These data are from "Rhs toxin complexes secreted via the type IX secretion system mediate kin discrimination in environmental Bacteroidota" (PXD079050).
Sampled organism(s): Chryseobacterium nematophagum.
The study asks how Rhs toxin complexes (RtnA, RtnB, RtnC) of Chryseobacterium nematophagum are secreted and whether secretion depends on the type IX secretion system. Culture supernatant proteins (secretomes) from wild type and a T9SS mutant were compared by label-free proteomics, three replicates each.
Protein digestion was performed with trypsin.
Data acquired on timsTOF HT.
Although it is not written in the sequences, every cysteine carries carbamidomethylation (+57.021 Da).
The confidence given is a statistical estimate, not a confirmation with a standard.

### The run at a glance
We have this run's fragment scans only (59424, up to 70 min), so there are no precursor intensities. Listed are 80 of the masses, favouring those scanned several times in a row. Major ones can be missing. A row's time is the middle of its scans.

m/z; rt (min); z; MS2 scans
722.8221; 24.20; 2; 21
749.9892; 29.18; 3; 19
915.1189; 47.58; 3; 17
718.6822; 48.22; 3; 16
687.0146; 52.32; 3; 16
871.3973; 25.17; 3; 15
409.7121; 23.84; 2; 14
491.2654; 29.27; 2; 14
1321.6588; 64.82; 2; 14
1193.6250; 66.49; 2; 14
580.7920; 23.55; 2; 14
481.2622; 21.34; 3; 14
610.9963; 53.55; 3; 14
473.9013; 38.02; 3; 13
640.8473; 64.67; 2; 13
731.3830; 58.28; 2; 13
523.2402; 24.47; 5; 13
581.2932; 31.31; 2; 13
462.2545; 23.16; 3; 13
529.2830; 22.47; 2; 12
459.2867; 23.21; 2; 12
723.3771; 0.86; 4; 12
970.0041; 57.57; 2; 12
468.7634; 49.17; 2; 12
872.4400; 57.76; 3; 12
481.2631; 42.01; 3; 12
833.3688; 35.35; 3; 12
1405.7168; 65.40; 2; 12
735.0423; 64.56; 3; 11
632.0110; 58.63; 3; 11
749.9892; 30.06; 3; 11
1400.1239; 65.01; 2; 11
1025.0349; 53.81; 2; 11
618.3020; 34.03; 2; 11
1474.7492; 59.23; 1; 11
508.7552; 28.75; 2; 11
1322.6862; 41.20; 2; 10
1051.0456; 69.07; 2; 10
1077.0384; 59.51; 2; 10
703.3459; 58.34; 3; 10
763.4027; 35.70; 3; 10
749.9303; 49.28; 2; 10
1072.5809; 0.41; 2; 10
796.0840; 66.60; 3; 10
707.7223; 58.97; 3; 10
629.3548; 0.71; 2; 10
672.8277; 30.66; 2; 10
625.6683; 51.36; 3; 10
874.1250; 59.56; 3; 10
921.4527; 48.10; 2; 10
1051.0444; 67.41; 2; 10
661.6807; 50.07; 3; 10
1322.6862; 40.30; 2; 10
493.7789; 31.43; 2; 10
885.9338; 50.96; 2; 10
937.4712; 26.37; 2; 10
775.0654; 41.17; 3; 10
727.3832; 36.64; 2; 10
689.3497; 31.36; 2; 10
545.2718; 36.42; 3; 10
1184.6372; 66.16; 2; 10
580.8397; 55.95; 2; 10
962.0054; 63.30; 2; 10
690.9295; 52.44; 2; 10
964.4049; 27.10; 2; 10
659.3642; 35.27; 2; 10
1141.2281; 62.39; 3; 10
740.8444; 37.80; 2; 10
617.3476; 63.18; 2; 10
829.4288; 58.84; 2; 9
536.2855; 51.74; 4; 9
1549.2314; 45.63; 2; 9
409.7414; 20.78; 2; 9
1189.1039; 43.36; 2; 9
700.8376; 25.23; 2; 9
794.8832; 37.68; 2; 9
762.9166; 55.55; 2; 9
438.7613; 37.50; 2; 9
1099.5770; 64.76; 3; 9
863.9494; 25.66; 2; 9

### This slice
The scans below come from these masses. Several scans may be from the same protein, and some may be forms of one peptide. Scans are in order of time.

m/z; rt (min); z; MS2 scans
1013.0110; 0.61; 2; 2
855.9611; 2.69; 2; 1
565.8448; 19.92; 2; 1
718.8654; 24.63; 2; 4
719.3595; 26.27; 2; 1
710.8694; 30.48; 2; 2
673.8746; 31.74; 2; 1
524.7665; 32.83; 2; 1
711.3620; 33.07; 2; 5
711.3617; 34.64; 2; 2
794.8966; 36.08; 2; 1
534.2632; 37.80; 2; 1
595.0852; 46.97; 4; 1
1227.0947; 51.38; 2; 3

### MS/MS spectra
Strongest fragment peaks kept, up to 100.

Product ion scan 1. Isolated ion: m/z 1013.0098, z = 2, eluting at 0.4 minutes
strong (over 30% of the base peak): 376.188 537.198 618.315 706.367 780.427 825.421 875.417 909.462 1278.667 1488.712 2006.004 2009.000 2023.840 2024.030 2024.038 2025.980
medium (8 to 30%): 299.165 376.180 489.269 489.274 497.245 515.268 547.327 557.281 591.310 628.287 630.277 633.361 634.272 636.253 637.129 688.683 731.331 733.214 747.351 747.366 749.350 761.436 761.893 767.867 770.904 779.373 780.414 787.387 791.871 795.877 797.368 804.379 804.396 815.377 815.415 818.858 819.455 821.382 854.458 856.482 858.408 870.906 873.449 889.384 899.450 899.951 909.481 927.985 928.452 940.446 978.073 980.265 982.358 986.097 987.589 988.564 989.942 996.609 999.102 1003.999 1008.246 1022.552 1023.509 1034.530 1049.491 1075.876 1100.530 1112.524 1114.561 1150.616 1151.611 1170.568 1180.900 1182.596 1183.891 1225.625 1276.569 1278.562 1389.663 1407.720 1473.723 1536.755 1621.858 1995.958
Assignments:
  633.361 y6
  780.427 y7
  909.462 y8
  1022.552 y9
  1150.616 y10
  1278.667 y12
  1407.720 y13
  1536.755 y14
  825.421 y15^2
  376.188 b3
  489.269 b4
  618.315 b5
  747.351 b6
  804.379 b7
  875.417 b8
  1003.999 precursor-18^2
Best candidate: DLFIEEGAQIEFSTLNAK
P(correct): 99%
Source protein: Glucose-1-phosphate thymidylyltransferase (D1632_18035, A0A3M7L9R3)

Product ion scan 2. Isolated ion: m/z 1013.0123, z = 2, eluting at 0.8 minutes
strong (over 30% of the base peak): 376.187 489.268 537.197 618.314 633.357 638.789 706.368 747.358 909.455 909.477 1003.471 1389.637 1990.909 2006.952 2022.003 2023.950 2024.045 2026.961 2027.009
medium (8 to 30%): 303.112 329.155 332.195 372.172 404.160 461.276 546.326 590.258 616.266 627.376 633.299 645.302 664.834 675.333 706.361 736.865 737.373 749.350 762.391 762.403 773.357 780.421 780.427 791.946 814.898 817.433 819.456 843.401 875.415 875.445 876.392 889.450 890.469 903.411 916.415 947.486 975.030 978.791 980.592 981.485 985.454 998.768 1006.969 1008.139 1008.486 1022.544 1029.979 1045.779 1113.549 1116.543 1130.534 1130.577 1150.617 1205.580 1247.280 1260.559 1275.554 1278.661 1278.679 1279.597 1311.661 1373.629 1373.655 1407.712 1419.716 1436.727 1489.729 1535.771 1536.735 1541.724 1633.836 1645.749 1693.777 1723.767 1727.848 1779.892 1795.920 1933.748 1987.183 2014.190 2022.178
The same precursor as scan 1 and at about the same time. The peaks in common include that scan's y6, y7, y8, y9, y10, y12, y13 and y14.
Assignments:
  332.195 y3
  546.326 y5
  633.357 y6
  780.427 y7
  909.477 y8
  1022.544 y9
  1150.617 y10
  1278.661 y12
  1407.712 y13
  1536.735 y14
  376.187 b3
  489.268 b4
  618.314 b5
  747.358 b6
  875.415 b8
  1003.471 b9
  1116.543 b10
  762.403 y7-18
  1779.892 y16-17
  985.454 b9-18
  461.276 a4
Best candidate: DLFIEEGAQIEFSTLNAK
P(correct): 99%
Source protein: Glucose-1-phosphate thymidylyltransferase (D1632_18035, A0A3M7L9R3)

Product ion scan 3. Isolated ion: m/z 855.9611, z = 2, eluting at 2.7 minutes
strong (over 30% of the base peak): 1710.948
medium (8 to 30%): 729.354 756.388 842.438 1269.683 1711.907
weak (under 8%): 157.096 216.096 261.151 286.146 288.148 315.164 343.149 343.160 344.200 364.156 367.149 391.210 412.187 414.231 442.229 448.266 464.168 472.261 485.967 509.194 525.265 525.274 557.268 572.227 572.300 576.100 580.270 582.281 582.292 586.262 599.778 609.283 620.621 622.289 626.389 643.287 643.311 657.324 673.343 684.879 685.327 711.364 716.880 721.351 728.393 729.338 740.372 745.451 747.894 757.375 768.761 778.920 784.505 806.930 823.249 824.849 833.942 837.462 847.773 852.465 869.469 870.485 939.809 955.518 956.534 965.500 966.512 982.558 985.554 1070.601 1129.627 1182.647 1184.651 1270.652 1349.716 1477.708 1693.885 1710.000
Assignments:
  261.151 y2
  525.265 y4
  582.292 y5
  729.354 y6
  842.438 y7
  955.518 y8
  1182.647 y10
  1269.683 y11
  684.879 y12^2
  157.096 b2
  343.160 b4
  442.229 b5
  643.311 b7
  756.388 b8
  869.469 b9
  982.558 b10
  1129.627 b11
  1349.716 b13
  315.164 a4
  414.231 a5
  728.393 a8
Best candidate: VGGEVSNIIIFGYTNK
P(correct): 99%
Source protein: Glucose-1-phosphate thymidylyltransferase (D1632_18035, A0A3M7L9R3)

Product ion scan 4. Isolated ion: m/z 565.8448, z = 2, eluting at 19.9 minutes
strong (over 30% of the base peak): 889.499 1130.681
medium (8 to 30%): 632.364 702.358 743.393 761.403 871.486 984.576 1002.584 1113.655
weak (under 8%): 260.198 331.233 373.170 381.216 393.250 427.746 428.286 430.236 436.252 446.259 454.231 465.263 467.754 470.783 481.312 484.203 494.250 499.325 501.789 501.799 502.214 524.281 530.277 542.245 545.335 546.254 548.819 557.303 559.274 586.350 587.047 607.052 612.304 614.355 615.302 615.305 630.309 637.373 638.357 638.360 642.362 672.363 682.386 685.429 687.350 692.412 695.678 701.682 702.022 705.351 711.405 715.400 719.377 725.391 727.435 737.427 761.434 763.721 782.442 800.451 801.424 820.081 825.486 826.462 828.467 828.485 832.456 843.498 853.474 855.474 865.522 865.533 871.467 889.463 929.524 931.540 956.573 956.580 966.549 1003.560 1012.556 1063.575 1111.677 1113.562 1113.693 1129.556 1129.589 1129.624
Assignments:
  260.198 y2
  331.233 y3
  446.259 y4
  545.335 y5
  632.364 y6
  761.403 y7
  889.499 y8
  1002.584 y9
  501.799 y9^2
  499.325 b4
  586.350 b5
  685.429 b6
  800.451 b7
  871.486 b8
  436.252 b8^2
  984.576 b9
  614.355 y6-18
  743.393 y7-18
  481.312 b4-18
  782.442 b7-18
  853.474 b8-18
  966.549 b9-18
  843.498 a8
  956.580 a9
  1130.681 precursor
  373.170 int SVDA
Best candidate: KIKESVDALK
P(correct): 99%
Source protein: BON domain-containing protein (D1631_07310, A0A3M7TDS8)

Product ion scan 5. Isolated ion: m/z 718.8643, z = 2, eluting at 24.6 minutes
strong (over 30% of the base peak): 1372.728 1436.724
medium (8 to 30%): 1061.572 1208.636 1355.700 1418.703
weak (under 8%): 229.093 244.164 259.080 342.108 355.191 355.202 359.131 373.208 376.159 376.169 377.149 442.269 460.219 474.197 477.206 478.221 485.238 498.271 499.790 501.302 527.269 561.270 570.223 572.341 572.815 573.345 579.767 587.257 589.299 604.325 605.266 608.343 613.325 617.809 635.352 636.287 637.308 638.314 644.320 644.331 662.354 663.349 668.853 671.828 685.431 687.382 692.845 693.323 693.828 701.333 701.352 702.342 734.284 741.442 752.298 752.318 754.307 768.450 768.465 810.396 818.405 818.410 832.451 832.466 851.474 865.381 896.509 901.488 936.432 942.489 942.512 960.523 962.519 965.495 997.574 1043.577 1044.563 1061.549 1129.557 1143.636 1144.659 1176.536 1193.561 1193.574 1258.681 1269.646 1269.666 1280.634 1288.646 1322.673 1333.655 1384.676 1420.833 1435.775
Assignments:
  244.164 y2
  373.208 y3
  501.302 y4
  572.341 y5
  685.431 y6
  832.466 y7
  960.523 y8
  1061.572 y9
  1208.636 y10
  1322.673 y11
  229.093 b2
  376.159 b3
  477.206 b4
  605.266 b5
  752.298 b6
  865.381 b7
  936.432 b8
  1193.561 b10
  355.202 y3-18
  768.465 y7-64
  942.512 y8-18
  997.574 y9-64
  1258.681 y11-64
  359.131 b3-17
  587.257 b5-18
  734.284 b6-18
  1129.557 b10-64
  1176.536 b10-17
  637.308 b11-17^2
  1436.724 precursor
  377.149 int TQM(+15.99)
  442.269 int IAKE
  460.219 int QM(+15.99)IA
Best candidate: NNFTQM(+15.99)IAKEPK
P(correct): 99%
Source protein: Tetratricopeptide repeat protein (D1632_17585, A0A3M7L824)

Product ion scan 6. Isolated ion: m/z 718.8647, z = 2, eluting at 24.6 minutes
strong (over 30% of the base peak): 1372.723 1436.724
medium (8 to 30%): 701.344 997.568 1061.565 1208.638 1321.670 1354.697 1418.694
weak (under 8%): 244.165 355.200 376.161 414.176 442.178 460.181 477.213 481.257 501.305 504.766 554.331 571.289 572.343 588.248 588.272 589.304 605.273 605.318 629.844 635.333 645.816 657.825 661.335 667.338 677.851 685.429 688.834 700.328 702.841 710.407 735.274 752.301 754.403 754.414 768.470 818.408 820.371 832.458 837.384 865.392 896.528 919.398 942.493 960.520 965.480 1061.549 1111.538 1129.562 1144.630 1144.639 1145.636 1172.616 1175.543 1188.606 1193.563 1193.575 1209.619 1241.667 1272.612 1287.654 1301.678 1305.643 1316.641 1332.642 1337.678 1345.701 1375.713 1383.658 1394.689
Same precursor as scan 5 and at about the same time. The peaks in common include that scan's y2, y4, y5, y6, y7, y8, y9 and y10.
Assignments:
  244.165 y2
  501.305 y4
  572.343 y5
  685.429 y6
  832.458 y7
  960.520 y8
  1061.565 y9
  1208.638 y10
  376.161 b3
  477.213 b4
  605.273 b5
  752.301 b6
  865.392 b7
  1193.563 b10
  645.816 b11^2
  355.200 y3-18
  554.331 y5-18
  896.528 y8-64
  942.493 y8-18
  997.568 y9-64
  1144.639 y10-64
  1305.643 y11-17
  460.181 b4-17
  588.248 b5-17
  735.274 b6-17
  919.398 b8-17
  1129.562 b10-64
  1175.543 b10-18
  588.272 b10-18^2
  1272.612 b11-18
  1436.724 precursor
Best candidate: NNFTQM(+15.99)IAKEPK
P(correct): 99%
Source protein: Tetratricopeptide repeat protein (D1632_17585, A0A3M7L824)

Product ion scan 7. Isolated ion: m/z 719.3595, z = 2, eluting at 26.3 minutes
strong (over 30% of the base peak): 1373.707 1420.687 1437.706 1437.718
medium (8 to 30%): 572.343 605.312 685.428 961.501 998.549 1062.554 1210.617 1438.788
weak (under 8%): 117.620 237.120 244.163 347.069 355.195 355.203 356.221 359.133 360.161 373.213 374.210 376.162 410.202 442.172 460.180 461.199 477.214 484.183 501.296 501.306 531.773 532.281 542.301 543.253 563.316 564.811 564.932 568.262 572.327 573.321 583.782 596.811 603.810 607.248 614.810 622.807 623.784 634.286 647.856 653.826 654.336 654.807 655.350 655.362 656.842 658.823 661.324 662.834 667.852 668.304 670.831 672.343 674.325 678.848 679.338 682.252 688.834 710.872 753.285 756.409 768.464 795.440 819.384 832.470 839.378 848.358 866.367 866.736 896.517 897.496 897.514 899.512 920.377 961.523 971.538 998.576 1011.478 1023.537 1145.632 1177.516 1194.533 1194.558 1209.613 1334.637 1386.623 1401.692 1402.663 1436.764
Against scan 6, the neutral mass is about 0.99 Da heavier. The peaks in common include that scan's b3, b4, y2, y4, y5, y6 and y7. Shifted by that mass: scan 6's b6 to 753.285, b7 to 866.367, b10 to 1194.558, y8 to 961.501, y9 to 1062.554.
Assignments:
  244.163 y2
  373.213 y3
  501.306 y4
  572.343 y5
  685.428 y6
  832.470 y7
  961.501 y8
  1062.554 y9
  531.773 y9^2
  1209.613 y10
  605.312 y10^2
  376.162 b3
  477.214 b4
  753.285 b6
  866.367 b7
  1194.558 b10
  355.195 y3-18
  768.464 y7-64
  998.549 y9-64
  596.811 y10-17^2
  653.826 y11-17^2
  359.133 b3-17
  460.180 b4-17
  848.358 b7-18
  920.377 b8-17
  1177.516 b10-17
  1437.706 precursor
Best candidate: NNFTQ(+0.98)M(+15.99)IAKEPK
P(correct): 99%
Source protein: Tetratricopeptide repeat protein (D1632_17585, A0A3M7L824)

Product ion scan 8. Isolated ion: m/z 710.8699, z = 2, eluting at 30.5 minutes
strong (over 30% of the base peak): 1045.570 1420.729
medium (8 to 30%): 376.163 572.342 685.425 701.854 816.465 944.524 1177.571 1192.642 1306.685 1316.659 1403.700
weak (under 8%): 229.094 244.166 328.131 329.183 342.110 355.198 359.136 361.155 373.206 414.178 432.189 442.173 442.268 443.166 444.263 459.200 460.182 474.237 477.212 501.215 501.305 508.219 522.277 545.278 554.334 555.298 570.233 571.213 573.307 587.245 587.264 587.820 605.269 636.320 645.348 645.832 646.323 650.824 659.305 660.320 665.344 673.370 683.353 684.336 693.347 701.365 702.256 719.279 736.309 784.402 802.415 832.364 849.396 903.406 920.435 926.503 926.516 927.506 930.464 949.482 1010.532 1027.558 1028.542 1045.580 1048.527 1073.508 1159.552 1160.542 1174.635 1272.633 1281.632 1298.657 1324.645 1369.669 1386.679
Against scan 5, this peptide measures about 15.99 Da lighter. Recurring here: that scan's b3, b4, b5, y2, y3, y4, y5 and y6. Moved by the same mass: scan 5's b6 to 736.309, b7 to 849.396, b8 to 920.435, b10 to 1177.571, y7 to 816.465.
Assignments:
  244.166 y2
  373.206 y3
  501.305 y4
  572.342 y5
  685.425 y6
  816.465 y7
  944.524 y8
  1045.570 y9
  1192.642 y10
  1306.685 y11
  229.094 b2
  376.163 b3
  477.212 b4
  605.269 b5
  736.309 b6
  849.396 b7
  920.435 b8
  1048.527 b9
  1177.571 b10
  355.198 y3-18
  554.334 y5-18
  926.516 y8-18
  927.506 y8-17
  1027.558 y9-18
  1028.542 y9-17
  1174.635 y10-18
  587.820 y10-18^2
  359.136 b3-17
  459.200 b4-18
  460.182 b4-17
  587.264 b5-18
  719.279 b6-17
  832.364 b7-17
  903.406 b8-17
  1159.552 b10-18
  1160.542 b10-17
  1420.729 precursor
  329.183 int AKE
  361.155 int TQM
  442.268 int IAKE
  444.263 int MIAK
  474.237 int TQMI
Best candidate: NNFTQMIAKEPK
P(correct): 99%
Source protein: Tetratricopeptide repeat protein (D1632_17585, A0A3M7L824)

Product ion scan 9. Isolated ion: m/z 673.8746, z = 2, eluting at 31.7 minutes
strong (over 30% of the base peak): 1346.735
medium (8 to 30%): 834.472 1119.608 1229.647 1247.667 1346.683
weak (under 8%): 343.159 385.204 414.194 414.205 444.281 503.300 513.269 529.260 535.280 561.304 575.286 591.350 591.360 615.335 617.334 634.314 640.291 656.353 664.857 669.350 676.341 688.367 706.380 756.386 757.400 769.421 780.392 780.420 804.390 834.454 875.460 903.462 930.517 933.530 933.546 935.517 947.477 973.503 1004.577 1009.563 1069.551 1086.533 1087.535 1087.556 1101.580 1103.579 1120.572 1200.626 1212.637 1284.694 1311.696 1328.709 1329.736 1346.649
Assignments:
  444.281 y4
  591.350 y5
  706.380 y6
  834.472 y7
  933.546 y8
  1004.577 y9
  1119.608 y10
  1247.667 y11
  343.159 b3
  414.194 b4
  513.269 b5
  756.386 b7
  903.462 b8
  1087.535 b10
  1200.626 b11
  688.367 y6-18
  1101.580 y10-18
  1229.647 y11-18
  615.335 y11-18^2
  1069.551 b10-18
  535.280 b10-18^2
  875.460 a8
  664.857 precursor-18^2
  1346.735 precursor
Best candidate: VQDAVKDFPSIK
P(correct): 99%
Source protein: BON domain-containing protein (D1631_07310, A0A3M7TDS8)

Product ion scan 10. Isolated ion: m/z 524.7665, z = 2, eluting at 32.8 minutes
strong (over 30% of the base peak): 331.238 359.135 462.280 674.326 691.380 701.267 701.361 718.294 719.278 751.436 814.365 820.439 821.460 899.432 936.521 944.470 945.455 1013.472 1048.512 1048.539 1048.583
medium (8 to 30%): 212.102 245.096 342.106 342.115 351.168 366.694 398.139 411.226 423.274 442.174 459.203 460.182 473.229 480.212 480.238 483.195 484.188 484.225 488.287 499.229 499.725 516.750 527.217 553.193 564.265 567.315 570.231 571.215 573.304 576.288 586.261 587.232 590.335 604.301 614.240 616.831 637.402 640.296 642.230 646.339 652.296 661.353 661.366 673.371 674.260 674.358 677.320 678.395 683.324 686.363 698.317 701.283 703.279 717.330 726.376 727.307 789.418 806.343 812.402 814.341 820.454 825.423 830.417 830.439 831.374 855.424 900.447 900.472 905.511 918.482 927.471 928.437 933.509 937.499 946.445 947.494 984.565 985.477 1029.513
Assignments:
  331.238 y3
  462.280 y4
  590.335 y5
  673.371 y6
  820.439 y7
  459.203 b4
  718.294 b6
  831.374 b7
  573.304 y5-17
  359.135 b3-17
  442.174 b4-17
  570.231 b5-17
  701.267 b6-17
  814.365 b7-17
Best candidate: NNFT(-18.01)QMIAK
P(correct): 85%
Alternatives: anything else [15%]
Source protein: Tetratricopeptide repeat protein (D1632_17585, A0A3M7L824)

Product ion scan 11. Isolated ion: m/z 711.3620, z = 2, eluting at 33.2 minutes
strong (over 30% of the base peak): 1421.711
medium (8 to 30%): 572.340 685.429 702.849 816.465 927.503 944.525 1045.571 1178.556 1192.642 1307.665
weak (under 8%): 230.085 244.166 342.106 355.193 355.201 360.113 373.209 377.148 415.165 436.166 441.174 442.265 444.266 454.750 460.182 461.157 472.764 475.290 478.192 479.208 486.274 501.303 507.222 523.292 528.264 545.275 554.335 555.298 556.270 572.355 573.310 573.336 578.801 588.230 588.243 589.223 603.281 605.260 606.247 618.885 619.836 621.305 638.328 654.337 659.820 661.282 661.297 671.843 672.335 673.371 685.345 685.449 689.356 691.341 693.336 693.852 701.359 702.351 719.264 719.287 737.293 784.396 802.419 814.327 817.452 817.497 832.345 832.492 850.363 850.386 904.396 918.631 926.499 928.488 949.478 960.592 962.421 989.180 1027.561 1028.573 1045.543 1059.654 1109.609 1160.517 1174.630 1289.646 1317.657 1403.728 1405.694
Against scan 8, this peptide measures about 0.98 Da heavier. The peaks in common include scan 8's y3, y4, y5, y6, y7, y8, y9 and y10. Shifted by that mass: scan 8's b3 to 377.148, b4 to 478.192, b5 to 606.247, b6 to 737.293, b7 to 850.386.
Assignments:
  244.166 y2
  373.209 y3
  501.303 y4
  572.340 y5
  685.429 y6
  816.465 y7
  944.525 y8
  472.764 y8^2
  1045.571 y9
  523.292 y9^2
  1192.642 y10
  1307.665 y11
  654.337 y11^2
  377.148 b3
  478.192 b4
  606.247 b5
  737.293 b6
  850.386 b7
  1178.556 b10
  355.201 y3-18
  554.335 y5-18
  927.503 y8-17
  1027.561 y9-18
  1174.630 y10-18
  1289.646 y11-18
  460.182 b4-18
  588.243 b5-18
  589.223 b5-17
  719.287 b6-18
  904.396 b8-17
  702.351 precursor-18^2
  702.849 precursor-17^2
  1421.711 precursor
  442.265 int IAKE
  444.266 int MIAK
  1028.573 y9-18 13C
Best candidate: NN(+0.98)FTQMIAKEPK
P(correct): 90%
Alternatives: N(+0.98)NFTQMIAKEPK [10%]
The fragments leave the site open.
Source protein: Tetratricopeptide repeat protein (D1632_17585, A0A3M7L824)

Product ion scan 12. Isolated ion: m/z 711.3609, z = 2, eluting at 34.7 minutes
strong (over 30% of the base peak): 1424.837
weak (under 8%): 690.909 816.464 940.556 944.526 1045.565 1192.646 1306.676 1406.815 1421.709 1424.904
The same precursor as scan 11. A modification may sit on another residue here, which would move the fragments between the two sites. Recurring here: that scan's y7, y8, y9 and y10.
Assignments:
  816.464 y7
  944.526 y8
  1045.565 y9
  1192.646 y10
  1306.676 y11
  1421.709 precursor
Best candidate: N(+0.98)NFTQMIAKEPK
P(correct): 60%
Alternatives: NN(+0.98)FTQMIAKEPK [25%]; NNFTQMIAKEPK with an M+1 precursor [5%]
Source protein: Tetratricopeptide repeat protein (D1632_17585, A0A3M7L824)

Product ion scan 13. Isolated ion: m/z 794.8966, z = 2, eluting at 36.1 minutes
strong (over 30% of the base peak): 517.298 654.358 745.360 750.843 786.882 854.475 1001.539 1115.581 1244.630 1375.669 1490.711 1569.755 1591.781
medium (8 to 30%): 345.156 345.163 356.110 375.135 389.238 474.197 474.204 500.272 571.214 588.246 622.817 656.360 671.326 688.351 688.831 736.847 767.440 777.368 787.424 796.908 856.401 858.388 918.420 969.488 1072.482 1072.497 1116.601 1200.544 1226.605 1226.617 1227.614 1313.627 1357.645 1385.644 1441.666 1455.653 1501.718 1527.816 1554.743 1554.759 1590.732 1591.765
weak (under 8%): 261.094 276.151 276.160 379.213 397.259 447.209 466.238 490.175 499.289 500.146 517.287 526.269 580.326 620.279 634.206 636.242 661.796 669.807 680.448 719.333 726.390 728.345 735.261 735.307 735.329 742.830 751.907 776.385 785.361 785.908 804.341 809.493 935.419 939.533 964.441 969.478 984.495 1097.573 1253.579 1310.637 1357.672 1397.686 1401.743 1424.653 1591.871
Assignments:
  276.160 y2
  389.238 y3
  517.298 y4
  654.358 y5
  767.440 y6
  854.475 y7
  1001.539 y8
  1115.581 y9
  1244.630 y10
  622.817 y10^2
  1375.669 y11
  745.360 y12^2
  345.156 b3
  474.204 b4
  588.246 b5
  735.307 b6
  935.419 b8
  1072.482 b9
  1200.544 b10
  1313.627 b11
  499.289 y4-18
  500.272 y4-17
  1097.573 y9-18
  1226.617 y10-18
  1227.614 y10-17
  1357.645 y11-18
  736.847 y12-17^2
  571.214 b5-17
  804.341 b7-18
  1424.653 b12-18
  375.135 int NME
  466.238 int SLHQ
Best candidate: VNMENFSLHQIEK
P(correct): 99%
Source protein: Glucose-1-phosphate thymidylyltransferase (D1632_18035, A0A3M7L9R3)

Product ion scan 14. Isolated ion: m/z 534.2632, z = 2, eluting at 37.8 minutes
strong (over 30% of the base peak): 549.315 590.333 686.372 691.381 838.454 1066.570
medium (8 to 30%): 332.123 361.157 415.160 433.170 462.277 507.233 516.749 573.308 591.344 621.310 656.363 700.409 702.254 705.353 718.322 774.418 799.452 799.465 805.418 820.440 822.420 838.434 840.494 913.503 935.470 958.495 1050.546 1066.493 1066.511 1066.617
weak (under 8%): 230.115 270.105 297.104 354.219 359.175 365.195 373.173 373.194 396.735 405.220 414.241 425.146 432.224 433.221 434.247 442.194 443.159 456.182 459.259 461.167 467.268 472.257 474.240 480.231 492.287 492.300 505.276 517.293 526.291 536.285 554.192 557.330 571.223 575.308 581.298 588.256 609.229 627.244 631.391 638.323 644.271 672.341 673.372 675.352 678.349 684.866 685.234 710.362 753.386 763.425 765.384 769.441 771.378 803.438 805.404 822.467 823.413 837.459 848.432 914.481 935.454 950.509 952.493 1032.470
Compared with scan 11, the neutral mass is about 354.20 Da lighter. Shifted by that mass: scan 11's y7 to 462.277 (y4 here), y8 to 590.333 (y5 here), y9 to 691.381 (y6 here), y10 to 838.454 (y7 here).
Assignments:
  462.277 y4
  590.333 y5
  691.381 y6
  838.454 y7
  952.493 y8
  573.308 y5-17
  673.372 y6-18
  820.440 y7-18
  935.470 y8-17
  461.167 b4-17
  361.157 int TQM
  373.194 int QMI
  474.240 int TQMI
Best candidate: N(+0.98)NFTQMIAK
P(correct): 50%
Alternatives: NN(+0.98)FTQMIAK [45%]
The fragments leave the site open.
Source protein: Tetratricopeptide repeat protein (D1632_17585, A0A3M7L824)

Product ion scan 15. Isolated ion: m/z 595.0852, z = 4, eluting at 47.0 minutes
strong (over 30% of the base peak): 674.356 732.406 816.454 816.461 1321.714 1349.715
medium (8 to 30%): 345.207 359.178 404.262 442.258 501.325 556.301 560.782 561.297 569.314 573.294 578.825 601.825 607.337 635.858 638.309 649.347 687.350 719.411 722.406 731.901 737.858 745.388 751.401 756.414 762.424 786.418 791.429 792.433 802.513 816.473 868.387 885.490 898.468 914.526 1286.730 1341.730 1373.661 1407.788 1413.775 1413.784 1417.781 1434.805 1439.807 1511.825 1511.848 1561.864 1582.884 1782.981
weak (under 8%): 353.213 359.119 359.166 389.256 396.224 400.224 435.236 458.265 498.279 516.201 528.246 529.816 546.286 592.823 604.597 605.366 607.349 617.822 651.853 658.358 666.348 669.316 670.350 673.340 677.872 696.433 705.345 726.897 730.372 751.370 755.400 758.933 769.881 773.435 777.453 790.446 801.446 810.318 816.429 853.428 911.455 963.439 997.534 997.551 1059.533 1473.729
Assignments:
  605.366 y5
  719.411 y6
  816.461 y7
  458.265 y8^2
  404.262 b3
  501.325 b4
  745.388 b6
  601.825 b10^2
  1349.715 b11
  731.901 b12^2
  1561.864 b13
  400.224 y7-17^2
  592.823 b10-18^2
  666.348 b11-18^2
  1321.714 a11
Best candidate: FKKPEDKESLFLVPNFLPTK
P(correct): 99%
Source protein: Glucose-1-phosphate thymidylyltransferase (D1632_18035, A0A3M7L9R3)

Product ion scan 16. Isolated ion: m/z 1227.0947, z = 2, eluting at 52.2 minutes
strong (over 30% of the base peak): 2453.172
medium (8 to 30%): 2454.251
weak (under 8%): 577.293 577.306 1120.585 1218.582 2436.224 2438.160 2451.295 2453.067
Assignments:
  577.293 y5
Best candidate: AENYFYLGNTFLKQGEPDFAK with an M+1 precursor
P(correct): 40%
Alternatives: AENYFYLGNTFLKQ(+0.98)GEPDFAK [5%]; AEN(+0.98)YFYLGNTFLKQGEPDFAK [5%]; anything else [50%]
Source protein: Tetratricopeptide repeat protein (D1632_17585, A0A3M7L824), if the peptide is right

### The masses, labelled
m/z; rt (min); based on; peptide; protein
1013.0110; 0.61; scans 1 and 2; DLFIEEGAQIEFSTLNAK; Glucose-1-phosphate thymidylyltransferase (A0A3M7L9R3)
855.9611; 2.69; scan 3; VGGEVSNIIIFGYTNK; Glucose-1-phosphate thymidylyltransferase (A0A3M7L9R3)
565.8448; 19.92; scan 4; KIKESVDALK; BON domain-containing protein (A0A3M7TDS8)
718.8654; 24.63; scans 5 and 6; NNFTQM(+15.99)IAKEPK; Tetratricopeptide repeat protein (A0A3M7L824)
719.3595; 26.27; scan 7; NNFTQ(+0.98)M(+15.99)IAKEPK; Tetratricopeptide repeat protein (A0A3M7L824)
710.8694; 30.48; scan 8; NNFTQMIAKEPK; Tetratricopeptide repeat protein (A0A3M7L824)
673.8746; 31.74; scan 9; VQDAVKDFPSIK; BON domain-containing protein (A0A3M7TDS8)
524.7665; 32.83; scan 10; NNFT(-18.01)QMIAK; Tetratricopeptide repeat protein (A0A3M7L824)
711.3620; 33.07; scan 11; NN(+0.98)FTQMIAKEPK (site uncertain); Tetratricopeptide repeat protein (A0A3M7L824)
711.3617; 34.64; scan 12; N(+0.98)NFTQMIAKEPK (modification uncertain); Tetratricopeptide repeat protein (A0A3M7L824)
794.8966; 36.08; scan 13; VNMENFSLHQIEK; Glucose-1-phosphate thymidylyltransferase (A0A3M7L9R3)
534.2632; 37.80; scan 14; N(+0.98)NFTQMIAK (site uncertain); Tetratricopeptide repeat protein (A0A3M7L824)
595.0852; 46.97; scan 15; FKKPEDKESLFLVPNFLPTK; Glucose-1-phosphate thymidylyltransferase (A0A3M7L9R3)
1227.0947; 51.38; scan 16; AENYFYLGNTFLKQGEPDFAK with an M+1 precursor (only a guess); Tetratricopeptide repeat protein (A0A3M7L824), if the peptide is right

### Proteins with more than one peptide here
- Scans 1, 2, 3, 13 and 15: 4 peptides of Glucose-1-phosphate thymidylyltransferase (D1632_18035, A0A3M7L9R3). These scans cover residues 58-77, 103-115, 168-185 and 233-248 of its 386 residues.
- Scans 4 and 9: 2 peptides of BON domain-containing protein (D1631_07310, A0A3M7TDS8). These scans cover residues 111-122 and 143-152 of its 164 residues.
- Scans 5, 6, 7, 8, 10, 11, 12 and 14: 2 peptides of Tetratricopeptide repeat protein (D1632_17585, A0A3M7L824). These scans cover residues 47-58 of its 549 residues. Scan 16 may belong here too.